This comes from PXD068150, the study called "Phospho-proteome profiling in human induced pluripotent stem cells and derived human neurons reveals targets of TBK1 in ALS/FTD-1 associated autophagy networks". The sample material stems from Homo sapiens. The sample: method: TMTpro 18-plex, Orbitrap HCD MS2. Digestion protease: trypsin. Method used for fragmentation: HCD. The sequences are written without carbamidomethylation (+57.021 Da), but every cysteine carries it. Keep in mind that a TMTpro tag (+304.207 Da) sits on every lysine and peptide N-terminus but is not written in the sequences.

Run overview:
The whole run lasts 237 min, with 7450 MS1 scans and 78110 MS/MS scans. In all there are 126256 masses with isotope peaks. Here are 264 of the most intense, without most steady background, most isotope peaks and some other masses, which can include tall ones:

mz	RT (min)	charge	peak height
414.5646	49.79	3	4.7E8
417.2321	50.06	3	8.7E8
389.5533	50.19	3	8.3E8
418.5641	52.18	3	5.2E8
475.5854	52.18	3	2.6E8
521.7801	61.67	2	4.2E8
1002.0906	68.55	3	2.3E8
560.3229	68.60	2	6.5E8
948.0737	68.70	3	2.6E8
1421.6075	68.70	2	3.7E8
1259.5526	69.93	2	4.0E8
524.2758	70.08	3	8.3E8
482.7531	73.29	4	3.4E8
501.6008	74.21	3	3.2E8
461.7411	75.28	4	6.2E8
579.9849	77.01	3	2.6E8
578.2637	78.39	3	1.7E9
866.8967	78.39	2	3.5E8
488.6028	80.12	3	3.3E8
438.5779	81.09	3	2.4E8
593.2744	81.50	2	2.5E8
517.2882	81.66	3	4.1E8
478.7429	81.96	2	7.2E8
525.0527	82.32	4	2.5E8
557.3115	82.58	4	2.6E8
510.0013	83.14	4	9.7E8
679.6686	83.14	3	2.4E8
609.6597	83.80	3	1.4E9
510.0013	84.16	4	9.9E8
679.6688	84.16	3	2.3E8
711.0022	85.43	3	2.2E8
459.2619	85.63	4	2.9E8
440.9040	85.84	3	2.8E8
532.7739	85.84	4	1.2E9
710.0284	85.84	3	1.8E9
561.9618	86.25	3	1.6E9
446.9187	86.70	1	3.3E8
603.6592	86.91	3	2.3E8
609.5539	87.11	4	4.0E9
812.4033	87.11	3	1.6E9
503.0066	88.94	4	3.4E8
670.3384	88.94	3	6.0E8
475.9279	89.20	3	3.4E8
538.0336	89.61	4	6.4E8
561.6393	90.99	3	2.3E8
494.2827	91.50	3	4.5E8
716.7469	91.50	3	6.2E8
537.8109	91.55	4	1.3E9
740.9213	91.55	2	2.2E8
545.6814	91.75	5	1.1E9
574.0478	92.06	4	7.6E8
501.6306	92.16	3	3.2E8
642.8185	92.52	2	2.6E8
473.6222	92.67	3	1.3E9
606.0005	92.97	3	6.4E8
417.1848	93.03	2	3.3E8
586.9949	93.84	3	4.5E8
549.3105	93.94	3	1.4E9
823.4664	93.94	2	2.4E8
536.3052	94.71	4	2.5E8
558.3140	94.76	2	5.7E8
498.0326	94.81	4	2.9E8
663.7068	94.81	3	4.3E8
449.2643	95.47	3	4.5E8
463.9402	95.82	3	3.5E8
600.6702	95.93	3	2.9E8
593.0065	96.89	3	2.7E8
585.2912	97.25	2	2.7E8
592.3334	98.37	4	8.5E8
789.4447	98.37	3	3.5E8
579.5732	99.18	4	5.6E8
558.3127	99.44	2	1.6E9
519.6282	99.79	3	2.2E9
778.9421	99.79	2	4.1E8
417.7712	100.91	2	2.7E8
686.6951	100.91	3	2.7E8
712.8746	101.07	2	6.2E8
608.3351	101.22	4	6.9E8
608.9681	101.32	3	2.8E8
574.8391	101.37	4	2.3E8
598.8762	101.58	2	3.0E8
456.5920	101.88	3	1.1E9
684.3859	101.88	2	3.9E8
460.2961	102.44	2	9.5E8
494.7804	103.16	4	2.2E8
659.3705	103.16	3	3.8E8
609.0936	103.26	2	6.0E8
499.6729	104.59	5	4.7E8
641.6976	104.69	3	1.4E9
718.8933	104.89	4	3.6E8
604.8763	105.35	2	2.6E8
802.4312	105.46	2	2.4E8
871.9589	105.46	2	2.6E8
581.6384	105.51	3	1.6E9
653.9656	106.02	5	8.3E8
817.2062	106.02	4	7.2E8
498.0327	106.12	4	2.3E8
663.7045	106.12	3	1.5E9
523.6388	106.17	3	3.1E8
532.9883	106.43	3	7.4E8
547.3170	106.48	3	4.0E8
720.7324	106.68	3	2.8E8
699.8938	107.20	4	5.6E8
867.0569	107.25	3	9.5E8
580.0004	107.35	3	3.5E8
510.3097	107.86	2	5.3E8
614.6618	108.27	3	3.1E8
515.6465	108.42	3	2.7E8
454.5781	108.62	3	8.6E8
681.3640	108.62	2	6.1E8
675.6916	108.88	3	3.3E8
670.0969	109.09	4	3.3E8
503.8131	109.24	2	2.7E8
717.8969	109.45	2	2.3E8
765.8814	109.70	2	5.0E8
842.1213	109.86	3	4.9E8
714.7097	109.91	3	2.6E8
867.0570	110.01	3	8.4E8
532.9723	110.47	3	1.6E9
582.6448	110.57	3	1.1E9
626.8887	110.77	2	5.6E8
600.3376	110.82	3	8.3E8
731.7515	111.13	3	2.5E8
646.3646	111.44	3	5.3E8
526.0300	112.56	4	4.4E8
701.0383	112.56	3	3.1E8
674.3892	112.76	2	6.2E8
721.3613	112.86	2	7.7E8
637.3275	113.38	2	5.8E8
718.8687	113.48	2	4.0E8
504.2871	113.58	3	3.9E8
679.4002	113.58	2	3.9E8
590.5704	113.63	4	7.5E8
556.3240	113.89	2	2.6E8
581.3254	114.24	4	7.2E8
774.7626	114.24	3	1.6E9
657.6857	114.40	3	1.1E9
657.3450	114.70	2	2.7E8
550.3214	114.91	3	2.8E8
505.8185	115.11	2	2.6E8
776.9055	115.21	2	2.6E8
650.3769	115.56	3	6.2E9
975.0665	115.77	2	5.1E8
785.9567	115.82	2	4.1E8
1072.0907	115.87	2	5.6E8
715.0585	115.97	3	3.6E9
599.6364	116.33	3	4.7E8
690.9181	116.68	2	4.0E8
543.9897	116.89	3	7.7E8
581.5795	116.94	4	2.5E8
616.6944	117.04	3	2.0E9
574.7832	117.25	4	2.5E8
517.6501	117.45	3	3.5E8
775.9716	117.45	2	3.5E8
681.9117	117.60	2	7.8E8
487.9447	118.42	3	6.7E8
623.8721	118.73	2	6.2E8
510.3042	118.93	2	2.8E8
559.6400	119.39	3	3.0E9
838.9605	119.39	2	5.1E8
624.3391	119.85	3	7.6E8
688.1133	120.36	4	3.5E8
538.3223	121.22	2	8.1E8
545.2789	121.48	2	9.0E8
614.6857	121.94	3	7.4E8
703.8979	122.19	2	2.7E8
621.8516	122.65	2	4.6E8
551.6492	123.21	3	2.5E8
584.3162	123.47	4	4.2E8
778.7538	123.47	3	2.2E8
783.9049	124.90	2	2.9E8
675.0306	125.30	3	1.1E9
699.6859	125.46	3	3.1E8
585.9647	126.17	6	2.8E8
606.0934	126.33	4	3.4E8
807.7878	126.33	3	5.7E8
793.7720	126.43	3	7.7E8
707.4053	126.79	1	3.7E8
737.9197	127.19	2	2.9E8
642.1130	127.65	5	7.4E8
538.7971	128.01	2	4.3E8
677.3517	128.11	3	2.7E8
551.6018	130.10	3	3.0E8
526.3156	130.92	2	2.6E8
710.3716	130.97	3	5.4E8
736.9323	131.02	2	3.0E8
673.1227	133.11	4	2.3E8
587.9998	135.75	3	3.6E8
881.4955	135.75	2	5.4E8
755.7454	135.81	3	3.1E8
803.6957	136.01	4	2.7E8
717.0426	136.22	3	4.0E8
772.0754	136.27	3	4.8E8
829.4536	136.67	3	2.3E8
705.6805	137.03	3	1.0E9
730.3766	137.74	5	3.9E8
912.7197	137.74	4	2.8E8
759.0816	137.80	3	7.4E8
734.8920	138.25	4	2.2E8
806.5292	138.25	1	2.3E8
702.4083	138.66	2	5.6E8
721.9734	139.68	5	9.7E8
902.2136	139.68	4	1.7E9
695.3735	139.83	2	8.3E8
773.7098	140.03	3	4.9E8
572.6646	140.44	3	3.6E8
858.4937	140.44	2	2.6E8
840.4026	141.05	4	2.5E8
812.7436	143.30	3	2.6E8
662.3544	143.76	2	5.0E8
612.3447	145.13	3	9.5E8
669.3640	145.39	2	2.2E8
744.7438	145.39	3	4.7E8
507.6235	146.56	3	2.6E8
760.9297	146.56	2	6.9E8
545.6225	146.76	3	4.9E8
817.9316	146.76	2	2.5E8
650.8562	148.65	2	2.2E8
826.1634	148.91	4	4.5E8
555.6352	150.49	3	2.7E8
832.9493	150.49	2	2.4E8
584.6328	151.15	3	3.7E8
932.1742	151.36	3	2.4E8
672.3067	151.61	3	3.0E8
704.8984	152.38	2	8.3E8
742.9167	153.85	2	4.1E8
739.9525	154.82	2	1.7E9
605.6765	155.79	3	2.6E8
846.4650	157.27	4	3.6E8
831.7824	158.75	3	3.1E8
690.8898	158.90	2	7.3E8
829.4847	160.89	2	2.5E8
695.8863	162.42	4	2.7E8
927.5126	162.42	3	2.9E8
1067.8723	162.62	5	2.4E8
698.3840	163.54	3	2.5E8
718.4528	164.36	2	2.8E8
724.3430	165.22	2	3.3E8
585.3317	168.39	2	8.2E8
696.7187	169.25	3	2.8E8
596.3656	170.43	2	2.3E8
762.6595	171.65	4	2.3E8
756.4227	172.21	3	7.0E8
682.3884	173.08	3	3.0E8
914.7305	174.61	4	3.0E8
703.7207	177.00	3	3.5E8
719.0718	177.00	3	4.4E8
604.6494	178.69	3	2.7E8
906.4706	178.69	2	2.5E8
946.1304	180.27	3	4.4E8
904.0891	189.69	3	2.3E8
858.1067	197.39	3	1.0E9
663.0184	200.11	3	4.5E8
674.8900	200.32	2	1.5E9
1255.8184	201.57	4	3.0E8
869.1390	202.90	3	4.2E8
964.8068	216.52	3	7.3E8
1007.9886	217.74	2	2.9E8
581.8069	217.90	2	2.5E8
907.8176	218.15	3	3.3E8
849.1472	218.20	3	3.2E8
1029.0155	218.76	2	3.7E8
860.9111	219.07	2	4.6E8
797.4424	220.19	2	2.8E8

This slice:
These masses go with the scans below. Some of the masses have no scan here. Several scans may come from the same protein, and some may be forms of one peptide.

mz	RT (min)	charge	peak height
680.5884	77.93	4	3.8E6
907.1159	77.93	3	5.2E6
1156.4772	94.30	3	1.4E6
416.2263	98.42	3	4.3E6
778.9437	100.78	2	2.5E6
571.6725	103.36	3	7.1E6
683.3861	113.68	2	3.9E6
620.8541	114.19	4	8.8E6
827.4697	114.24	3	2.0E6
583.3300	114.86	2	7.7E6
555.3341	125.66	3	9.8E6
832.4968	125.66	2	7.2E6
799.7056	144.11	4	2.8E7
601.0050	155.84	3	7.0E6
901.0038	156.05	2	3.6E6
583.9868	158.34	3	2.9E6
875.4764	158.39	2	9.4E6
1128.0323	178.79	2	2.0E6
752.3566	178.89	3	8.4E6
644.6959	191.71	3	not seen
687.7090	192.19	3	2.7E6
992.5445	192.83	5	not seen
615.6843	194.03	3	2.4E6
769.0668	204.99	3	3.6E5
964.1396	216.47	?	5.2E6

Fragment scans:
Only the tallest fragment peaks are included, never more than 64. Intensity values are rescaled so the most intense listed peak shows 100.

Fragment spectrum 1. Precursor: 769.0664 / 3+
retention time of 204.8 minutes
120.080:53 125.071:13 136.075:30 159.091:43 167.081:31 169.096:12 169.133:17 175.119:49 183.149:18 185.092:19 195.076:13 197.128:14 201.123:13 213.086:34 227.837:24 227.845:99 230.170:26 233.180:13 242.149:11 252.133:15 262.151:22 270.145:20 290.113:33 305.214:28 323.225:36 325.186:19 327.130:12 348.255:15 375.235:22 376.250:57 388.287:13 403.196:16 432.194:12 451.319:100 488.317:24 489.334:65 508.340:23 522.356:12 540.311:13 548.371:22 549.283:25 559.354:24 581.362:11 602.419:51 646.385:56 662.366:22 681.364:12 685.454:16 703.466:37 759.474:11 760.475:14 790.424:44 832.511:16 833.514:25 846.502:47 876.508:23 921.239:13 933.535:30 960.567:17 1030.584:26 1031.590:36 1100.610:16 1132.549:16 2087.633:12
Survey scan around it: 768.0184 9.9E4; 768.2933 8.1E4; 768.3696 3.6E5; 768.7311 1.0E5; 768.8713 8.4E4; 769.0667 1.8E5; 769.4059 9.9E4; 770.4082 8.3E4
Call: AILTQ[+0.9840]QM[+15.9949]S[+79.9663]PSSLSALLSR as its M+1 isotope (confidence 0.85)
From: Kinesin-like protein KIF17 (KIF17, Q9P2E2)
What each peak is: 175.119 y1 | 262.151 y2 | 305.214 whole tag | 348.255 a1 | 375.235 y3 | 376.250 b1 | 488.317 y4 | 489.334 b2 | 559.354 y5 | 602.419 b3 | 646.385 y6 | 685.454 b4-H2O | 703.466 b4 | 759.474 y7 | 760.475 y7 iso1 | 832.511 b5 | 833.514 b5 iso1 | 846.502 y8 | 933.535 y9 | 960.567 b6 | 1030.584 y10 | 1031.590 y10 iso1

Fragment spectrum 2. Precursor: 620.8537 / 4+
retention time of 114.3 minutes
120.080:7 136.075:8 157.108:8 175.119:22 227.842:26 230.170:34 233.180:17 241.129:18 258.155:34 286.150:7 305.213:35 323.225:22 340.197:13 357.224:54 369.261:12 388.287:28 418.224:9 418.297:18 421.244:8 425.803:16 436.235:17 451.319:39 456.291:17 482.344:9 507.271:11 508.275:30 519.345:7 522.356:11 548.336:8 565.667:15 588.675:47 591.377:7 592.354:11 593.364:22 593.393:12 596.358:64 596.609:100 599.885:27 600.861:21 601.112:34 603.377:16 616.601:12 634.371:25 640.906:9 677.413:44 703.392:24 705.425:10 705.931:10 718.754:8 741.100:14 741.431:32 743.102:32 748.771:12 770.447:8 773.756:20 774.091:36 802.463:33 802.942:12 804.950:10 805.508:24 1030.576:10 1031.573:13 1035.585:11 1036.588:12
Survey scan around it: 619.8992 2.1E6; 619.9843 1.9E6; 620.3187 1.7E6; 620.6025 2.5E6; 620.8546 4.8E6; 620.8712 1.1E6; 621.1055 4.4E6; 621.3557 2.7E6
Call: KLITSEEERS[+79.9663]PAK (confidence 0.90)
From: TP53-binding protein 1 (TP53BP1, Q12888)
What each peak is: 305.213 whole tag | 369.261 b1²⁺ | 425.803 b2²⁺ | 451.319 y1 | 482.344 b3²⁺ | 522.356 y2 | 565.667 b9³⁺ | 596.358 precursor-H3PO4⁴⁺ | 596.609 precursor-H3PO4⁴⁺ iso1 | 616.601 precursor-NH3⁴⁺ | 640.906 b6²⁺ | 705.425 b7²⁺ | 705.931 b7²⁺ iso1

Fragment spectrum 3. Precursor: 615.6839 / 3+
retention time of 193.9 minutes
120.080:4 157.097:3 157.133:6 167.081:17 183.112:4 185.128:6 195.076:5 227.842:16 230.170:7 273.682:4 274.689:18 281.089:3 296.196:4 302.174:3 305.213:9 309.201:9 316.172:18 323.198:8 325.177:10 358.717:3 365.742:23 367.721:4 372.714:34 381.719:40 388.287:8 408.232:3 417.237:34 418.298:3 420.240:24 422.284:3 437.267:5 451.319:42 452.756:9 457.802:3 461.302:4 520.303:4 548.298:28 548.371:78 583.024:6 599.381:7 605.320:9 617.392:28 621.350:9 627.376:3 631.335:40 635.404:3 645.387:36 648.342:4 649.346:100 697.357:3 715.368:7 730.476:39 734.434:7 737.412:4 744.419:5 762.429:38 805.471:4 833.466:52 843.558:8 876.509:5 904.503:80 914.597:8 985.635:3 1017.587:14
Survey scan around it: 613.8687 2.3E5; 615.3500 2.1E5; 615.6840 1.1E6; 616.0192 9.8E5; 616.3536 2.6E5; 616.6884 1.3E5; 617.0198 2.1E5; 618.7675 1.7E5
Call: DQTLAALLS[+79.9663]PK (confidence 0.99)
From: Protein SON (SON, P18583)
What each peak is: 157.133 LA-CO internal | 185.128 LA internal | 274.689 y2²⁺ | 281.089 LS[+79.9663] internal | 305.213 whole tag | 309.201 y3-H3PO4²⁺ | 365.742 y4-H3PO4²⁺ | 420.240 b1 | 422.284 y5-H3PO4²⁺ | 451.319 y1 | 457.802 y6-H3PO4²⁺ | 520.303 a2 | 548.298 b2 | 548.371 y2 | 583.024 precursor-H3PO4³⁺ | 617.392 y3-H3PO4 | 621.350 a3 | 631.335 b3-H2O | 649.346 b3 | 697.357 y3-H2O | 715.368 y3 | 730.476 y4-H3PO4 | 734.434 a4 | 744.419 b4-H2O | 762.429 b4 | 805.471 a5 | 833.466 b5 | 843.558 y5-H3PO4 | 876.509 a6 | 904.503 b6 | 914.597 y6-H3PO4 | 985.635 y7-H3PO4 | 1017.587 b7

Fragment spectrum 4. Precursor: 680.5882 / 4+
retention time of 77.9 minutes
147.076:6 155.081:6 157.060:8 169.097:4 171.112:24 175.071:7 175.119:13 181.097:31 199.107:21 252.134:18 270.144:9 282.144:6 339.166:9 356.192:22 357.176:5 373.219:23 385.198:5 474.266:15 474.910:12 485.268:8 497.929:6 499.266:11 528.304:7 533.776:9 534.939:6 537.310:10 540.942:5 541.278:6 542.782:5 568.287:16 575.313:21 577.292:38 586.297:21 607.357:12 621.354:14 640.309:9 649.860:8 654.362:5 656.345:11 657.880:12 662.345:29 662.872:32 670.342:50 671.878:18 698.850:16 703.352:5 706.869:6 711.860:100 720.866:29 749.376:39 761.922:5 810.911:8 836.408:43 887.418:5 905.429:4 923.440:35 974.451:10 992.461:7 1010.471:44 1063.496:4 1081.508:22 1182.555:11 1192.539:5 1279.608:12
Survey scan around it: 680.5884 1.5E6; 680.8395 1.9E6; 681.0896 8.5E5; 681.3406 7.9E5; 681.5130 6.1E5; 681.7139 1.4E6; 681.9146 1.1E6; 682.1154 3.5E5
Call: RRS[+79.9663]NVSSPATPTASSSSSTTPTR (confidence 0.75); RRSNVS[+79.9663]SPATPTASSSSSTTPTR (confidence 0.15); RRSNVSS[+79.9663]PATPTASSSSSTTPTR (confidence 0.10)
From: TP53-binding protein 1 (TP53BP1, Q12888)
What each peak is for the first candidate: 147.076 SS-CO internal | 157.060 SS-H2O internal | 169.097 PA internal | 171.112 TP-CO internal | 175.071 SS internal | 175.119 y1 | 181.097 TP-H2O internal | 199.107 TP internal | 252.134 PAT-H2O internal | 270.144 PAT internal | 356.192 y3-NH3 | 357.176 SPAT internal | 373.219 y3 | 474.266 y4 | 499.266 b5²⁺ | 533.776 b6-H2O²⁺ | 537.310 b7-H3PO4²⁺ | 542.782 b6²⁺ | 575.313 y5 | 577.292 b7-H2O²⁺ | 586.297 b7²⁺ | 621.354 b9-H3PO4²⁺ | 640.309 y13²⁺ | 662.345 y6 | 670.342 b9²⁺ | 671.878 b10-H3PO4²⁺ | 711.860 b10-H2O²⁺ | 720.866 b10²⁺ | 749.376 y7 | 810.911 b12-H2O²⁺ | 836.408 y8 | 905.429 y9-H2O | 923.440 y9 | 992.461 y10-H2O | 1010.471 y10 | 1063.496 y11-H2O | 1081.508 y11 | 1182.555 y12 | 1279.608 y13

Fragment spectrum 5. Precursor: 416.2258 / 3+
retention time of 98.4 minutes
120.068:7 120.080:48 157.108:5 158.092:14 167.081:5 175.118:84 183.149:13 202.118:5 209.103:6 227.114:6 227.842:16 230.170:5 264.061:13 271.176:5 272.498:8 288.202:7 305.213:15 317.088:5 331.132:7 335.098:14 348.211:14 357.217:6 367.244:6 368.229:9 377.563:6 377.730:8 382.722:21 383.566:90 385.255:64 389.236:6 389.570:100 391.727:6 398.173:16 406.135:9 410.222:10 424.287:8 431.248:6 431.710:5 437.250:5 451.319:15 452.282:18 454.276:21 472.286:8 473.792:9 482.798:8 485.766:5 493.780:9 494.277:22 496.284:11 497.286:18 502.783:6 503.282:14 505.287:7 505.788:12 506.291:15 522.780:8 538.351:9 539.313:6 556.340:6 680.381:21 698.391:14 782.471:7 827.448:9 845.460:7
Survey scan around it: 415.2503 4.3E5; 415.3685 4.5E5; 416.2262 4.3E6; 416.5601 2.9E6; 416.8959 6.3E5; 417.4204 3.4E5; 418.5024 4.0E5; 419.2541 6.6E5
Call: FSRS[+79.9663]PIR (confidence 0.99)
From: Protein SON (SON, P18583)
What each peak is: 120.080 Imm-F | 157.108 y1-H2O | 158.092 y1-NH3 | 175.118 y1 | 271.176 y2-NH3 | 288.202 y2 | 305.213 whole tag | 348.211 b3²⁺ | 367.244 y3-H2O | 368.229 y3-NH3 | 382.722 b4-H3PO4²⁺ | 383.566 precursor-H3PO4³⁺ | 385.255 y3 | 410.222 precursor-H2O³⁺ | 424.287 a1 | 431.248 b5-H3PO4²⁺ | 431.710 b4²⁺ | 452.282 b1 | 454.276 y4-H3PO4 | 539.313 b2

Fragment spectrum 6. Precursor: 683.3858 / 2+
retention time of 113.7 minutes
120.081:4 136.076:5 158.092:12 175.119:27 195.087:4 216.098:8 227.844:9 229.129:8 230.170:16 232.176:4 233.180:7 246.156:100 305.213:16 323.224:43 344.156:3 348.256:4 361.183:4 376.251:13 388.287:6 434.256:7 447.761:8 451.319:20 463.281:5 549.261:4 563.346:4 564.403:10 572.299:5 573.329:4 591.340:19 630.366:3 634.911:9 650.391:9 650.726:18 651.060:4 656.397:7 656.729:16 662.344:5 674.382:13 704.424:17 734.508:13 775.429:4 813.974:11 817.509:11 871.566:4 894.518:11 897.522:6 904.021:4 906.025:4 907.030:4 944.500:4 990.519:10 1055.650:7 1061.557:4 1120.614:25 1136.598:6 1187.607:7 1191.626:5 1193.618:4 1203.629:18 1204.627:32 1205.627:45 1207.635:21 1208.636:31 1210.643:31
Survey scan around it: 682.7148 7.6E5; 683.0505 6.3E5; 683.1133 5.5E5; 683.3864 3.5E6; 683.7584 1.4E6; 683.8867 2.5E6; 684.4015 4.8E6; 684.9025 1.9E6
Call: ASQILSTDAR (confidence 0.99)
From: Kinesin-like protein KIF17 (KIF17, Q9P2E2)
What each peak is: 158.092 y1-NH3 | 175.119 y1 | 229.129 y2-NH3 | 246.156 y2 | 305.213 whole tag | 344.156 y3-NH3 | 348.256 a1 | 361.183 y3 | 376.251 b1 | 463.281 b2 | 549.261 y5 | 563.346 a3 | 573.329 b3-H2O | 591.340 b3 | 662.344 y6 | 674.382 precursor-H2O²⁺ | 704.424 b4 | 775.429 y7 | 817.509 b5 | 990.519 y9 | 1120.614 b8

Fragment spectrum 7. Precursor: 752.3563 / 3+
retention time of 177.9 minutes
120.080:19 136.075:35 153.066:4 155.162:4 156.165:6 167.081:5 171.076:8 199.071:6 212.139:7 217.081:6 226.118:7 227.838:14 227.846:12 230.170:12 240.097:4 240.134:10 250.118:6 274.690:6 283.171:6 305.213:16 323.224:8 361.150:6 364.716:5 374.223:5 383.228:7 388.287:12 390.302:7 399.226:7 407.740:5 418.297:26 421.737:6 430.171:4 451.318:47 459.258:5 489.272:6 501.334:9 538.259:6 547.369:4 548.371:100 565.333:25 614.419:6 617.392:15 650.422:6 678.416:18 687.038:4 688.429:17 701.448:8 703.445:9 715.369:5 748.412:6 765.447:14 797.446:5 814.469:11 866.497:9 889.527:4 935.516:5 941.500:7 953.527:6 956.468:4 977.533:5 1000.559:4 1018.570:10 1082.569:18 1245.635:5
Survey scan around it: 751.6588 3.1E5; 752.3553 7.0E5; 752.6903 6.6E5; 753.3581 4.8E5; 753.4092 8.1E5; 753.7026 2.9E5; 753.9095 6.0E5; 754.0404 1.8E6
Call: LM[+15.9949]LSTSEYS[+79.9663]QS[+79.9663]PK (confidence 0.95)
From: TP53-binding protein 1 (TP53BP1, Q12888)
What each peak is: 136.075 Imm-Y | 199.071 SE-H2O internal | 217.081 SE internal | 274.690 y2²⁺ | 305.213 whole tag | 390.302 a1 | 418.297 b1 | 451.318 y1 | 501.334 b2-CH4SO | 538.259 y6-H3PO4²⁺ | 548.371 y2 | 565.333 b2 | 614.419 b3-CH4SO | 617.392 y3-H3PO4 | 650.422 a3 | 678.416 b3 | 701.448 b4-CH4SO | 715.369 y3 | 765.447 b4 | 866.497 b5 | 889.527 b6-CH4SO | 935.516 b6-H2O | 953.527 b6 | 1018.570 b7-CH4SO | 1082.569 b7 | 1245.635 b8

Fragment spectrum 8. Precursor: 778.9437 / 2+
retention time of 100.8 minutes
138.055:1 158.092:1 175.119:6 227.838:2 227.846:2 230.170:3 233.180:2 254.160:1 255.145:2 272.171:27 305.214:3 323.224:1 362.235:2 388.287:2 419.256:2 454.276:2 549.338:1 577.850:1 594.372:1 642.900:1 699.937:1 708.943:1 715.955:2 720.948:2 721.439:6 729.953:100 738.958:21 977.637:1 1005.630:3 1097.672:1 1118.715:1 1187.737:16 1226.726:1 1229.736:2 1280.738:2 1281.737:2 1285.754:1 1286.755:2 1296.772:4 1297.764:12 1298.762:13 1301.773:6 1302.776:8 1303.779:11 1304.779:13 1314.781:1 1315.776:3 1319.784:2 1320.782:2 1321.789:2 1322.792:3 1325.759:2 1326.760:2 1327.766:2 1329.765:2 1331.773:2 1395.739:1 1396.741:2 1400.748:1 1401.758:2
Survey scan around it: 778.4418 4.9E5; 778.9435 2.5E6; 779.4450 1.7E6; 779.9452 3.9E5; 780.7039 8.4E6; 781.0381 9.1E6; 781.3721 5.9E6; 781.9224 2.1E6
Call: GGPGKLS[+79.9663]PR (confidence 0.99)
From: TP53-binding protein 1 (TP53BP1, Q12888)
What each peak is: 158.092 y1-NH3 | 175.119 y1 | 254.160 y2-H2O | 255.145 y2-NH3 | 272.171 y2 | 305.214 whole tag | 362.235 b1 | 419.256 b2 | 454.276 y4-H3PO4 | 549.338 y8-H3PO4²⁺ | 594.372 b7-H3PO4²⁺ | 642.900 b8-H3PO4²⁺ | 729.953 precursor-H3PO4²⁺ | 977.637 a5 | 1005.630 b5 | 1097.672 y8-H3PO4 | 1118.715 b6 | 1187.737 b7-H3PO4

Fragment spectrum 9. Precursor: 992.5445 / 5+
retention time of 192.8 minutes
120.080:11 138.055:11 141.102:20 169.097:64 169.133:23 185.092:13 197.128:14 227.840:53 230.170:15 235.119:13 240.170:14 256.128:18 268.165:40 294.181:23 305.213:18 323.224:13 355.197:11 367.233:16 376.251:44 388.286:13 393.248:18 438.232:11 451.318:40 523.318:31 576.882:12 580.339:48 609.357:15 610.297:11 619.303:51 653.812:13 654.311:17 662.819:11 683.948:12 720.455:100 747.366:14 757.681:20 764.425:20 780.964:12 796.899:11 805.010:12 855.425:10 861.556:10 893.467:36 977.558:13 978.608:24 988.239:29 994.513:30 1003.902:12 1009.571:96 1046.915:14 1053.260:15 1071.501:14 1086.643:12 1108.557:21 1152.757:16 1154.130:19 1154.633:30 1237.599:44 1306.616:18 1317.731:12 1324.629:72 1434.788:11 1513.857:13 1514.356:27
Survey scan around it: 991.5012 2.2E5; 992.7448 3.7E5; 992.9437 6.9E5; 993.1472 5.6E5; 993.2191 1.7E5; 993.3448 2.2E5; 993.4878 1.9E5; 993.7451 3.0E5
Call: AFGPSETNESPAVVLEPPVVSM[+15.9949]EVSEPHILETLKPATK (confidence 0.99)
From: Protein SON (SON, P18583)
What each peak is: 120.080 Imm-F | 141.102 PA-CO internal | 169.097 PA internal | 169.133 PV-CO internal | 185.092 PS internal | 197.128 PV internal | 235.119 PH internal | 256.128 SPA internal | 268.165 PAV internal | 294.181 PPV internal | 305.213 whole tag | 355.197 SPAV internal | 367.233 PAVV internal | 376.251 b1 | 393.248 PPVV internal | 451.318 y1 | 523.318 b2 | 576.882 y5²⁺ | 580.339 b3 | 609.357 PAVVLE internal | 683.948 y7²⁺ | 720.455 y4 | 764.425 b5 | 805.010 y9²⁺ | 861.556 y10²⁺ | 893.467 b6 | 978.608 y12²⁺ | 994.513 b7 | 1009.571 y22³⁺ | 1086.643 y14²⁺ | 1108.557 b8 | 1152.757 y5 | 1237.599 b9 | 1306.616 b10-H2O | 1317.731 y18²⁺ | 1324.629 b10 | 1513.857 y22²⁺ | 1514.356 y22²⁺ iso1

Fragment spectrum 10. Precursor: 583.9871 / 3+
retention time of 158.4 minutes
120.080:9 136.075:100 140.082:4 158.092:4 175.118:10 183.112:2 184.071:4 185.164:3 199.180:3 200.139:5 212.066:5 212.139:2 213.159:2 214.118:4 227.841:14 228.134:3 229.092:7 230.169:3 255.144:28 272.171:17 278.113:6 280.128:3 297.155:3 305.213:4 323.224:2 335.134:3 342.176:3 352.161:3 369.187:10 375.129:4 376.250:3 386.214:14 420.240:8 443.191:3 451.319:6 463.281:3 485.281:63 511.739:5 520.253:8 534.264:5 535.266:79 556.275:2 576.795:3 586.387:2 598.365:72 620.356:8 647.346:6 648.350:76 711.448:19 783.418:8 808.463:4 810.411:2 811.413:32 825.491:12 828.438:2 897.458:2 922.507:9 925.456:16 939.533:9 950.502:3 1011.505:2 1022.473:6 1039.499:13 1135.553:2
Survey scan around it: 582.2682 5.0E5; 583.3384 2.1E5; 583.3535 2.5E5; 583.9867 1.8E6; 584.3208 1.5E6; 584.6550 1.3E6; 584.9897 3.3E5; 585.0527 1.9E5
Call: DDLYNNLIVNPR (confidence 0.99)
From: Arginase-2, mitochondrial (ARG2, P78540)
What each peak is: 136.075 Imm-Y | 158.092 y1-NH3 | 175.118 y1 | 185.164 IV-CO internal | 200.139 NL-CO internal | 213.159 IV internal | 214.118 VN internal | 228.134 NL internal | 229.092 NN internal | 255.144 y2-NH3 | 272.171 y2 | 278.113 YN internal | 305.213 whole tag | 342.176 NNL internal | 369.187 y3-NH3 | 386.214 y3 | 420.240 b1 | 485.281 y4 | 535.266 b2 | 598.365 y5 | 620.356 a3 | 648.350 b3 | 711.448 y6 | 783.418 a4 | 808.463 y7-NH3 | 811.413 b4 | 825.491 y7 | 897.458 a5 | 922.507 y8-NH3 | 925.456 b5 | 939.533 y8 | 1011.505 a6 | 1022.473 b6-NH3 | 1039.499 b6 | 1135.553 b7-NH3

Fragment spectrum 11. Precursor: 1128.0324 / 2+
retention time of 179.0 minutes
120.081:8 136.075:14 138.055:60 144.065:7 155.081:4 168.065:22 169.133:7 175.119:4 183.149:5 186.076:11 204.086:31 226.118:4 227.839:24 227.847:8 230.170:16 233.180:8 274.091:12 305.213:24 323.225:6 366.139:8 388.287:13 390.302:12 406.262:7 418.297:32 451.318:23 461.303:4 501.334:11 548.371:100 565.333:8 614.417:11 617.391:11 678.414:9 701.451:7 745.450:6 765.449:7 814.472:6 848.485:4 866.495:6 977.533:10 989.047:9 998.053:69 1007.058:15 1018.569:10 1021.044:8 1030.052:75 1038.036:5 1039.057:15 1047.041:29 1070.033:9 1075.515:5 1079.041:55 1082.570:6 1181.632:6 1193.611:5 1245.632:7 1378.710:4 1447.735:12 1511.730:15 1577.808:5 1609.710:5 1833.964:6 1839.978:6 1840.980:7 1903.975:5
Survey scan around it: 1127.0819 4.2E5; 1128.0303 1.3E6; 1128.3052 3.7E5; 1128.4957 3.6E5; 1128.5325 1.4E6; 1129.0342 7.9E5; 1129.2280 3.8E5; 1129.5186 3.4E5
The same neutral mass as scan 7, in a different charge state. Recurring here: scan 7's b2, b3, b4, b5, b7, b8, y1 and y2.
Call: LM[+15.9949]LSTSEYS[+79.9663]QS[+79.9663]PK (confidence 0.98)
From: TP53-binding protein 1 (TP53BP1, Q12888)
What each peak is: 136.075 Imm-Y | 305.213 whole tag | 390.302 a1 | 418.297 b1 | 451.318 y1 | 501.334 b2-CH4SO | 548.371 y2 | 565.333 b2 | 614.417 b3-CH4SO | 617.391 y3-H3PO4 | 678.414 b3 | 701.451 b4-CH4SO | 745.450 y4-H3PO4 | 765.449 b4 | 848.485 b5-H2O | 866.495 b5 | 1018.569 b7-CH4SO | 1075.515 y6-H3PO4 | 1079.041 precursor-H3PO4²⁺ | 1082.570 b7 | 1181.632 b8-CH4SO | 1245.632 b8 | 1609.710 b11-H3PO4

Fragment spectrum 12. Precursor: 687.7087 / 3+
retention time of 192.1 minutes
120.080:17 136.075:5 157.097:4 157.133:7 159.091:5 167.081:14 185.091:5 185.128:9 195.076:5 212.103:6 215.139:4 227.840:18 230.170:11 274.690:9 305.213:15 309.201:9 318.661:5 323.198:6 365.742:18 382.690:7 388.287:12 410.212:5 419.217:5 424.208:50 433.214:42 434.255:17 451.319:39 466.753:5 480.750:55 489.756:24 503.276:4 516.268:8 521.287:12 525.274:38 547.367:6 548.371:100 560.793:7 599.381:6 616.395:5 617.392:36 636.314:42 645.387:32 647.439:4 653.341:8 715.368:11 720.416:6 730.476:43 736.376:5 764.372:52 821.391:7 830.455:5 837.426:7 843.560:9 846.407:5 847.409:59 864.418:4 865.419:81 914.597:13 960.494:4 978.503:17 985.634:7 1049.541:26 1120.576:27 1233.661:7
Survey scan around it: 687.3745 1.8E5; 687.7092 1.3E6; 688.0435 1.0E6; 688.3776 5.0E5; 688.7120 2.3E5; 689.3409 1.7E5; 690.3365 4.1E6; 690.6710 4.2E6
Against scan 3, this peptide measures about 216.07 Da heavier. Recurring here: that scan's y1, y2, y2²⁺ and y3. Shifted by that mass: that scan's b1 to 636.314 (b3 here), b2 to 764.372 (b4 here), b3 to 865.419 (b5 here), b4 to 978.503 (b6 here), b5 to 1049.541 (b7 here).
Call: ESDQTLAALLS[+79.9663]PK (confidence 0.99)
From: Protein SON (SON, P18583)
What each peak is: 157.133 LA-CO internal | 185.128 LA internal | 215.139 TL internal | 274.690 y2²⁺ | 305.213 whole tag | 309.201 y3-H3PO4²⁺ | 365.742 y4-H3PO4²⁺ | 434.255 b1 | 451.319 y1 | 503.276 b2-H2O | 521.287 b2 | 548.371 y2 | 617.392 y3-H3PO4 | 636.314 b3 | 715.368 y3 | 730.476 y4-H3PO4 | 736.376 a4 | 764.372 b4 | 837.426 a5 | 843.560 y5-H3PO4 | 847.409 b5-H2O | 865.419 b5 | 914.597 y6-H3PO4 | 960.494 b6-H2O | 978.503 b6 | 985.634 y7-H3PO4 | 1049.541 b7 | 1120.576 b8 | 1233.661 b9

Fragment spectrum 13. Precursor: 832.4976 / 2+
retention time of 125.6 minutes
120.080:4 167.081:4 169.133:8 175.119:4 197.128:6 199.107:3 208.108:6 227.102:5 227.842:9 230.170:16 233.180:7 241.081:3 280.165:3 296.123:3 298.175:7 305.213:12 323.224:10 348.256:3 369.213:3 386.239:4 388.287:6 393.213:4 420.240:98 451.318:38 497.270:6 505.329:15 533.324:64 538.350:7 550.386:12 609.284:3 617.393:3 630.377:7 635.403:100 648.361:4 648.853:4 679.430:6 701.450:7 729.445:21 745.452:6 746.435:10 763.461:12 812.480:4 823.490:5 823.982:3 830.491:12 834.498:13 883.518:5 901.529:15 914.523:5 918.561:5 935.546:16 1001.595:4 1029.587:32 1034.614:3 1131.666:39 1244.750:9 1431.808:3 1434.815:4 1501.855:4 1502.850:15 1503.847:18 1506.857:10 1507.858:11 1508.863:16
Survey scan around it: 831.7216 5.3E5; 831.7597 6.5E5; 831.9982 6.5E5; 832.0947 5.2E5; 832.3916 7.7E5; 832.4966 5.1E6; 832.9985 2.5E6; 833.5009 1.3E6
Call: DIPVTAQPSK (confidence 0.99)
From: TP53-binding protein 1 (TP53BP1, Q12888)
What each peak is: 169.133 PV-CO internal | 197.128 PV internal | 280.165 PVT-H2O internal | 298.175 PVT internal | 305.213 whole tag | 369.213 PVTA internal | 420.240 b1 | 451.318 y1 | 497.270 PVTAQ internal | 505.329 a2 | 533.324 b2 | 538.350 y2 | 617.393 y3-H2O | 630.377 b3 | 635.403 y3 | 701.450 a4 | 729.445 b4 | 745.452 y4-H2O | 746.435 y4-NH3 | 763.461 y4 | 812.480 b5-H2O | 823.490 precursor-H2O²⁺ | 823.982 precursor-NH3²⁺ | 830.491 b5 | 834.498 y5 | 883.518 b6-H2O | 901.529 b6 | 935.546 y6 | 1001.595 a7 | 1029.587 b7 | 1034.614 y7 | 1131.666 y8 | 1244.750 y9

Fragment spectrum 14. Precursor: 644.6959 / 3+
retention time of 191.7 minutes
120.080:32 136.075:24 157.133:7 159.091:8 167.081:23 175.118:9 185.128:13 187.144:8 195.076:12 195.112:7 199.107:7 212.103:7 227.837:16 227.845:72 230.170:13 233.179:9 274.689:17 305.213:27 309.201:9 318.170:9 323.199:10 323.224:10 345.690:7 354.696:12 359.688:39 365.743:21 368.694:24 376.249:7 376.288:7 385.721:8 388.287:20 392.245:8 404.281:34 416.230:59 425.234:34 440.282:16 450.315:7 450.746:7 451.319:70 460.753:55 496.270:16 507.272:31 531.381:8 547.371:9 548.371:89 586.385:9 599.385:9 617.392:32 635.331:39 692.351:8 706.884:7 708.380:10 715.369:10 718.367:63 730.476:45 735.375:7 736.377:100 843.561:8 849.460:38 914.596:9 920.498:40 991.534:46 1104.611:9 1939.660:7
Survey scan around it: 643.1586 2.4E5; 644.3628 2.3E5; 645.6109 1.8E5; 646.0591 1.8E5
Relative to scan 3, the neutral mass is about 87.04 Da heavier. Recurring here: scan 3's y1, y2, y2²⁺ and y3. Moved by the same mass: that scan's b1 to 507.272 (b2 here), b2 to 635.331 (b3 here), b3 to 736.377 (b4 here), b4 to 849.460 (b5 here), b5 to 920.498 (b6 here).
Call: SDQTLAALLS[+79.9663]PK (confidence 0.99)
From: Protein SON (SON, P18583)
What each peak is: 157.133 LA-CO internal | 185.128 LA internal | 274.689 y2²⁺ | 305.213 whole tag | 309.201 y3-H3PO4²⁺ | 365.743 y4-H3PO4²⁺ | 392.245 b1 | 451.319 y1 | 507.272 b2 | 548.371 y2 | 617.392 y3-H3PO4 | 635.331 b3 | 708.380 a4 | 715.369 y3 | 718.367 b4-H2O | 730.476 y4-H3PO4 | 736.377 b4 | 843.561 y5-H3PO4 | 849.460 b5 | 914.596 y6-H3PO4 | 920.498 b6 | 991.534 b7 | 1104.611 b8

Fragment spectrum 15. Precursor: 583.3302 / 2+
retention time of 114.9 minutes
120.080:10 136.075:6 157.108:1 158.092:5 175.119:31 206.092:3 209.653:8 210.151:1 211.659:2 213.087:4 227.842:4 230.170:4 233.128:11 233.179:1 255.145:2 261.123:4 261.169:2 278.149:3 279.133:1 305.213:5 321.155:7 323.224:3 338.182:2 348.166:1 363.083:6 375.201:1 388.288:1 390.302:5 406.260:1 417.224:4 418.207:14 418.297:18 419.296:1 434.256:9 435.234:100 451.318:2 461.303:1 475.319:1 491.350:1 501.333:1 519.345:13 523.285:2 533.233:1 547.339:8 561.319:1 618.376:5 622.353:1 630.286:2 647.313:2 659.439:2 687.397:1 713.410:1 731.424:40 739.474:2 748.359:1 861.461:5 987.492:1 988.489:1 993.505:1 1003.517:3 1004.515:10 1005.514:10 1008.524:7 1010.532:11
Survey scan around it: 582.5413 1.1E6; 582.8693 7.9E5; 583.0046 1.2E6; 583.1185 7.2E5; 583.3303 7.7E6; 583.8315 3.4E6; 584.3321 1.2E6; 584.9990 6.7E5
Call: LTPDPYR (confidence 0.98)
From: Protein SON (SON, P18583)
What each peak is: 136.075 Imm-Y | 157.108 y1-H2O | 158.092 y1-NH3 | 175.119 y1 | 213.087 PD internal | 233.128 PY-CO internal | 261.123 PY internal | 305.213 whole tag | 321.155 y2-NH3 | 338.182 y2 | 390.302 a1 | 417.224 y3-H2O | 418.207 y3-NH3 | 418.297 b1 | 435.234 y3 | 491.350 a2 | 501.333 b2-H2O | 519.345 b2 | 533.233 y4-NH3 | 630.286 y5-NH3 | 647.313 y5 | 713.410 b4-H2O | 731.424 b4 | 748.359 y6

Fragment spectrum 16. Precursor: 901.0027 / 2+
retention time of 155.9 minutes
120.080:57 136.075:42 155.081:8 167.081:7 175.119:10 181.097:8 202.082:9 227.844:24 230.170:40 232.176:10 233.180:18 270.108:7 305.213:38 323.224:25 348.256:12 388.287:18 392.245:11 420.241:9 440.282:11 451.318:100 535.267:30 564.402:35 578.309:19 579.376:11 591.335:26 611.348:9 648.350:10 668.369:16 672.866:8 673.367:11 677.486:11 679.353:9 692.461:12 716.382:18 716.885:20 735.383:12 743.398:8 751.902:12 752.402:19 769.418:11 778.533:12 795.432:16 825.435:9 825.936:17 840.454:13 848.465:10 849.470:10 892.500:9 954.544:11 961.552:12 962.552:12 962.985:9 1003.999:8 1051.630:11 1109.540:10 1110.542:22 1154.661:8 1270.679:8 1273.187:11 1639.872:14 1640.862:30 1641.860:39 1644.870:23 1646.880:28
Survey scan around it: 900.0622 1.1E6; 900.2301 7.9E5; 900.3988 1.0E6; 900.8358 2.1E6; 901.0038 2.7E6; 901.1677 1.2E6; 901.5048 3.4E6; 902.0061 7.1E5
Call: DDISILATGCK (confidence 0.99)
From: TP53-binding protein 1 (TP53BP1, Q12888)
What each peak is: 305.213 whole tag | 392.245 a1 | 420.241 b1 | 451.318 y1 | 535.267 b2 | 611.348 y2 | 648.350 b3 | 668.369 y3 | 735.383 b4 | 769.418 y4 | 840.454 y5 | 848.465 b5 | 849.470 b5 iso1 | 961.552 b6 | 962.552 b6 iso1

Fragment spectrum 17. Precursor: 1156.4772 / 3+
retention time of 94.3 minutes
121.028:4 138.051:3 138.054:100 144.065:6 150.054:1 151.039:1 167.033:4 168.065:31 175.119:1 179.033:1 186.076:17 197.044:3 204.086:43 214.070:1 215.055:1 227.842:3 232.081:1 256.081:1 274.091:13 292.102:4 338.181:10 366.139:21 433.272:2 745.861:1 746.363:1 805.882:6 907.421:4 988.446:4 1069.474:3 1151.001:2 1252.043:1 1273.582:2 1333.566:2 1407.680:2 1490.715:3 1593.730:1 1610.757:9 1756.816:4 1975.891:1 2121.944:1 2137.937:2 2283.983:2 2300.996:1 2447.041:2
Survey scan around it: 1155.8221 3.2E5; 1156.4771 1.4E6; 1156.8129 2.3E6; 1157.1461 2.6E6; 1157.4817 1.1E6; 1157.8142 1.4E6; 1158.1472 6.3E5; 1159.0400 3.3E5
Call: QYN[+2059.7349]STGDYR (confidence 0.90)
From: Tetraspanin-6 (TSPAN6, O43657)
What each peak is: 138.054 HexNAc fragment | 144.065 HexNAc fragment | 168.065 HexNAc-2H2O | 175.119 y1 | 186.076 HexNAc-H2O | 204.086 HexNAc | 274.091 NeuAc-H2O | 292.102 NeuAc | 338.181 y2 | 366.139 HexHexNAc | 433.272 b1 | 805.882 Y1²⁺ | 907.421 Y2²⁺ | 988.446 Y3²⁺ | 1069.474 Y4²⁺ | 1407.680 Y0 | 1610.757 Y1 | 1756.816 Y1+Fuc | 1975.891 Y3 | 2137.937 Y4

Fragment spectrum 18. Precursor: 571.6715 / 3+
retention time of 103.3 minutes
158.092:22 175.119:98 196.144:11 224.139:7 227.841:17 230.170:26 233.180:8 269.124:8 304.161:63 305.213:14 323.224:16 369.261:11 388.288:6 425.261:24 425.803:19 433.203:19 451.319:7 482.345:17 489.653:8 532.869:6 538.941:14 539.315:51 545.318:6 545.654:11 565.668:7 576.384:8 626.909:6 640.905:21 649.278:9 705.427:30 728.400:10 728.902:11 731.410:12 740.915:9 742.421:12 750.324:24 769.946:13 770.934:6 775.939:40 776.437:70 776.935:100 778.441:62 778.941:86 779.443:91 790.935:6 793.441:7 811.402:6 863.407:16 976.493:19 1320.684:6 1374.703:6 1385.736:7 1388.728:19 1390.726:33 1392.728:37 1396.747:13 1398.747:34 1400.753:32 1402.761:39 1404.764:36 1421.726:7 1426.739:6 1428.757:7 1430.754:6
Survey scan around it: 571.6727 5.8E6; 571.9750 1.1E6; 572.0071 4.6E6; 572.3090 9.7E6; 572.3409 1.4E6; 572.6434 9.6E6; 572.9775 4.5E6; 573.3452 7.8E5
Compared with scan 2, the neutral mass is about 767.39 Da lighter. Shared peaks include that scan's b1²⁺, b2²⁺, b3²⁺, b6²⁺ and b7²⁺.
Call: KLITSEEER (confidence 0.99)
From: TP53-binding protein 1 (TP53BP1, Q12888)
What each peak is: 158.092 y1-NH3 | 175.119 y1 | 304.161 y2 | 305.213 whole tag | 369.261 b1²⁺ | 425.803 b2²⁺ | 433.203 y3 | 482.345 b3²⁺ | 532.869 b4²⁺ | 565.668 precursor-H2O³⁺ | 576.384 b5²⁺ | 640.905 b6²⁺ | 649.278 y5 | 705.427 b7²⁺ | 750.324 y6 | 769.946 b8²⁺ | 863.407 y7 | 976.493 y8

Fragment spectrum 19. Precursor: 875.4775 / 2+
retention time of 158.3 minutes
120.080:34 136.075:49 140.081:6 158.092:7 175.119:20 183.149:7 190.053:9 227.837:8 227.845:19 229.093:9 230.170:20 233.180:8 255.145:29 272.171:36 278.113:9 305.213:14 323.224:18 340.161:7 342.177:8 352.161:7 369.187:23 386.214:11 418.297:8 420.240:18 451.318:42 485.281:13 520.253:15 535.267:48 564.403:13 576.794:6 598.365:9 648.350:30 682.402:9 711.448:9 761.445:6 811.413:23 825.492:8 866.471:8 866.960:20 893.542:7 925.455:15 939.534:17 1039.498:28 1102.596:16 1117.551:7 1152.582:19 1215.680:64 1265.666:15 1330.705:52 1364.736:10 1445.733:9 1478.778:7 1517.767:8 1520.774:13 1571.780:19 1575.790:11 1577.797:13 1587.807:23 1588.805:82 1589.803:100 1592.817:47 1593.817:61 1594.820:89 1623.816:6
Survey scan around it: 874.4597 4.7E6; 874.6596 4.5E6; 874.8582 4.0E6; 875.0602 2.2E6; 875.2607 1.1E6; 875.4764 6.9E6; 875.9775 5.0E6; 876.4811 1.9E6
The same neutral mass as scan 10, at another charge and at about the same time. Recurring here: scan 10's y1, y2, y3, y4, y5, y6, y7 and y8.
Call: DDLYNNLIVNPR (confidence 0.99)
From: Arginase-2, mitochondrial (ARG2, P78540)
What each peak is: 136.075 Imm-Y | 158.092 y1-NH3 | 175.119 y1 | 229.093 NN internal | 255.145 y2-NH3 | 272.171 y2 | 278.113 YN internal | 305.213 whole tag | 342.177 NNL internal | 369.187 y3-NH3 | 386.214 y3 | 420.240 b1 | 485.281 y4 | 535.267 b2 | 598.365 y5 | 648.350 b3 | 711.448 y6 | 811.413 b4 | 825.492 y7 | 866.471 precursor-H2O²⁺ | 866.960 precursor-NH3²⁺ | 925.455 b5 | 939.534 y8 | 1039.498 b6 | 1102.596 y9 | 1152.582 b7 | 1215.680 y10 | 1265.666 b8 | 1330.705 y11 | 1364.736 b9 | 1478.778 b10

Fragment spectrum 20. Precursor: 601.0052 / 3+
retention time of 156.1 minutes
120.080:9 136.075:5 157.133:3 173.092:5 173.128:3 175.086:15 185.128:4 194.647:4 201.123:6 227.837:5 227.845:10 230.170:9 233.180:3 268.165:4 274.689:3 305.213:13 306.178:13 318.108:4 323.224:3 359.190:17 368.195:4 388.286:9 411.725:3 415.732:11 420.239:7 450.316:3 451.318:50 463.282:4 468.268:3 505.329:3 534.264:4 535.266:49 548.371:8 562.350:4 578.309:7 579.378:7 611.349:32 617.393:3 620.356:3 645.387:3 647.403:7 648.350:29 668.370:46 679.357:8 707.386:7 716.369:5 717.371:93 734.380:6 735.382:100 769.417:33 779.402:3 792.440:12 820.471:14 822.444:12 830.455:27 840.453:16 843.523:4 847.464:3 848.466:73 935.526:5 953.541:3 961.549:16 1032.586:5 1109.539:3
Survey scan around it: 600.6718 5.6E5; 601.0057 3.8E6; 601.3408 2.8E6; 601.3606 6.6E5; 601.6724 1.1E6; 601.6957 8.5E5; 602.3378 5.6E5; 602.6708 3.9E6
The same neutral mass as scan 16, in a different charge state and at about the same time. The peaks in common include scan 16's b4, b5, b6, y1, y2, y3, y4 and y5.
Call: DDISILATGCK (confidence 0.99)
From: TP53-binding protein 1 (TP53BP1, Q12888)
What each peak is: 157.133 LA-CO internal | 173.092 AT internal | 173.128 IS-CO internal | 185.128 LA internal | 201.123 IS internal | 305.213 whole tag | 306.178 y2²⁺ | 411.725 y5-H2O²⁺ | 420.239 b1 | 451.318 y1 | 468.268 y6-H2O²⁺ | 535.266 b2 | 611.349 y2 | 620.356 a3 | 648.350 b3 | 668.370 y3 | 707.386 a4 | 717.371 b4-H2O | 735.382 b4 | 769.417 y4 | 820.471 a5 | 822.444 y5-H2O | 830.455 b5-H2O | 840.453 y5 | 848.466 b5 | 935.526 y6-H2O | 953.541 y6 | 961.549 b6 | 1032.586 b7

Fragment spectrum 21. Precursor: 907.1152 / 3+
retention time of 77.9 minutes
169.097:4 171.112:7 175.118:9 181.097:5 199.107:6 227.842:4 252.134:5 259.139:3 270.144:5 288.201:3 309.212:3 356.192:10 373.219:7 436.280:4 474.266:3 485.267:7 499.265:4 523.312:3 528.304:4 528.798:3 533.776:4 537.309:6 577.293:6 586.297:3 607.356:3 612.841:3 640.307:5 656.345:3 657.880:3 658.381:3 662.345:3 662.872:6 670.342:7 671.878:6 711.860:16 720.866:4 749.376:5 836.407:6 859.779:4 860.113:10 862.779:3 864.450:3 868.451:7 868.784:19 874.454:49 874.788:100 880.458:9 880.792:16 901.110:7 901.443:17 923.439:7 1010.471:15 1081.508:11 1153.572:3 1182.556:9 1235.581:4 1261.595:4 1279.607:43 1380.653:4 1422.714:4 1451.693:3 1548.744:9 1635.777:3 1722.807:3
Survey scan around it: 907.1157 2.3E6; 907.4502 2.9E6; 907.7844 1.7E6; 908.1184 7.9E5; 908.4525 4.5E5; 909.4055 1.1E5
Call: RRS[+79.9663]NVSSPATPTASSSSSTTPTR (confidence 0.90)
From: TP53-binding protein 1 (TP53BP1, Q12888)
What each peak is: 169.097 PA internal | 171.112 TP-CO internal | 175.118 y1 | 181.097 TP-H2O internal | 199.107 TP internal | 252.134 PAT-H2O internal | 259.139 y2-NH3 | 270.144 PAT internal | 309.212 b2²⁺ | 356.192 y3-NH3 | 373.219 y3 | 474.266 y4 | 499.265 b5²⁺ | 533.776 b6-H2O²⁺ | 537.309 b7-H3PO4²⁺ | 577.293 b7-H2O²⁺ | 586.297 b7²⁺ | 640.307 y13²⁺ | 662.345 y6 | 670.342 b9²⁺ | 671.878 b10-H3PO4²⁺ | 711.860 b10-H2O²⁺ | 720.866 b10²⁺ | 749.376 y7 | 836.407 y8 | 874.454 precursor-H3PO4³⁺ | 874.788 precursor-H3PO4³⁺ iso1 | 901.110 precursor-H2O³⁺ | 901.443 precursor-NH3³⁺ | 923.439 y9 | 1010.471 y10 | 1081.508 y11 | 1153.572 b7-H2O | 1182.556 y12 | 1261.595 y13-H2O | 1279.607 y13 | 1380.653 y14 | 1422.714 b10-H2O | 1451.693 y15 | 1548.744 y16 | 1635.777 y17 | 1722.807 y18

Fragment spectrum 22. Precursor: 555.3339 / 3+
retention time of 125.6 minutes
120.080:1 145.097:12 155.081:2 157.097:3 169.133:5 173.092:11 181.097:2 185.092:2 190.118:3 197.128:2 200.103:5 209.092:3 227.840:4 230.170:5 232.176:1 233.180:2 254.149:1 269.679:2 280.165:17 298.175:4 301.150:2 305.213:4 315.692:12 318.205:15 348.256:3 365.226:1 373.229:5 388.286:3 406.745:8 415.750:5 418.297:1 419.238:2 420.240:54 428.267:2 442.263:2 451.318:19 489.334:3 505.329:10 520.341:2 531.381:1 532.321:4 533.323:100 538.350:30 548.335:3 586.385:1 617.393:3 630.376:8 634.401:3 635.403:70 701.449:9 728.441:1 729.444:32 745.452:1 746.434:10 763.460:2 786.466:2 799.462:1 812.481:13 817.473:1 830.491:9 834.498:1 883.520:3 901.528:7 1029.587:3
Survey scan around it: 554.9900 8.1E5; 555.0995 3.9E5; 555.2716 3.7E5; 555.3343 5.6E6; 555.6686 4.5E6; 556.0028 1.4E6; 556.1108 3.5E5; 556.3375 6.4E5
Same neutral mass as scan 13, at another charge and at about the same time. The peaks in common include that scan's b5, b6, b7, y1, y2, y3, y4 and y5.
Call: DIPVTAQPSK (confidence 0.99)
From: TP53-binding protein 1 (TP53BP1, Q12888)
What each peak is: 145.097 TA-CO internal | 155.081 TA-H2O internal | 157.097 PS-CO internal | 169.133 PV-CO internal | 173.092 TA internal | 185.092 PS internal | 197.128 PV internal | 200.103 AQ internal | 269.679 y2²⁺ | 280.165 PVT-H2O internal | 298.175 PVT internal | 301.150 TAQ internal | 305.213 whole tag | 318.205 y3²⁺ | 373.229 y4-H2O²⁺ | 420.240 b1 | 451.318 y1 | 505.329 a2 | 520.341 y2-H2O | 533.323 b2 | 538.350 y2 | 617.393 y3-H2O | 630.376 b3 | 635.403 y3 | 701.449 a4 | 729.444 b4 | 745.452 y4-H2O | 746.434 y4-NH3 | 763.460 y4 | 812.481 b5-H2O | 817.473 y5-NH3 | 830.491 b5 | 834.498 y5 | 883.520 b6-H2O | 901.528 b6 | 1029.587 b7

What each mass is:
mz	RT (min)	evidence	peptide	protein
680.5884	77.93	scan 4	RRS[+79.9663]NVSSPATPTASSSSSTTPTR (site uncertain)	TP53BP1
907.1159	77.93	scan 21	RRS[+79.9663]NVSSPATPTASSSSSTTPTR	TP53BP1
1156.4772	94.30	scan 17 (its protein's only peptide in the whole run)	QYN[+2059.7349]STGDYR	TSPAN6 (rests on one peptide)
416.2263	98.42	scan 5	FSRS[+79.9663]PIR	SON
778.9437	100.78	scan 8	GGPGKLS[+79.9663]PR	TP53BP1
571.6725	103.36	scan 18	KLITSEEER	TP53BP1
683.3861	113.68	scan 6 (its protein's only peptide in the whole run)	ASQILSTDAR	KIF17 (rests on one peptide)
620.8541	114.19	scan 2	KLITSEEERS[+79.9663]PAK	TP53BP1
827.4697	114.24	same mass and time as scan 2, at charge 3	KLITSEEERS[+79.9663]PAK	TP53BP1
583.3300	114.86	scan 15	LTPDPYR	SON
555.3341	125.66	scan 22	DIPVTAQPSK	TP53BP1
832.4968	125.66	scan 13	DIPVTAQPSK	TP53BP1
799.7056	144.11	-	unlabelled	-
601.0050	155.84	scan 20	DDISILATGCK	TP53BP1
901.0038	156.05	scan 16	DDISILATGCK	TP53BP1
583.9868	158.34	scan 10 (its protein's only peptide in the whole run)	DDLYNNLIVNPR	ARG2 (rests on one peptide)
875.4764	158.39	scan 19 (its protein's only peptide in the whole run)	DDLYNNLIVNPR	ARG2 (rests on one peptide)
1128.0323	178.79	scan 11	LM[+15.9949]LSTSEYS[+79.9663]QS[+79.9663]PK	TP53BP1
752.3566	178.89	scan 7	LM[+15.9949]LSTSEYS[+79.9663]QS[+79.9663]PK	TP53BP1
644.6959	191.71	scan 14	SDQTLAALLS[+79.9663]PK	SON
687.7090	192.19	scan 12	ESDQTLAALLS[+79.9663]PK	SON
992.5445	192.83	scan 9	AFGPSETNESPAVVLEPPVVSM[+15.9949]EVSEPHILETLKPATK	SON
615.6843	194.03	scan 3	DQTLAALLS[+79.9663]PK	SON
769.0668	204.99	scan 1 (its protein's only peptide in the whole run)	AILTQ[+0.9840]QM[+15.9949]S[+79.9663]PSSLSALLSR as its M+1 isotope	KIF17 (rests on one peptide)
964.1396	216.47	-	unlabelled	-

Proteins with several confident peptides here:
- Scans 1 and 6: 2 peptides of Kinesin-like protein KIF17 (KIF17, Q9P2E2). These scans cover residues 362-379 and 958-967 of its 1029 residues.
- Scans 2, 4, 7, 8, 11, 13, 16, 18, 20, 21 and 22: 7 peptides of TP53-binding protein 1 (TP53BP1, Q12888). These scans cover residues 235-244, 515-527, 595-605, 1356-1364, 1629-1651 and 1669-1681 of its 1972 residues.
- Scans 3, 5, 9, 12, 14 and 15: 6 peptides of Protein SON (SON, P18583). These scans cover residues 173-210, 958-964, 1687-1699 and 2028-2034 of its 2426 residues.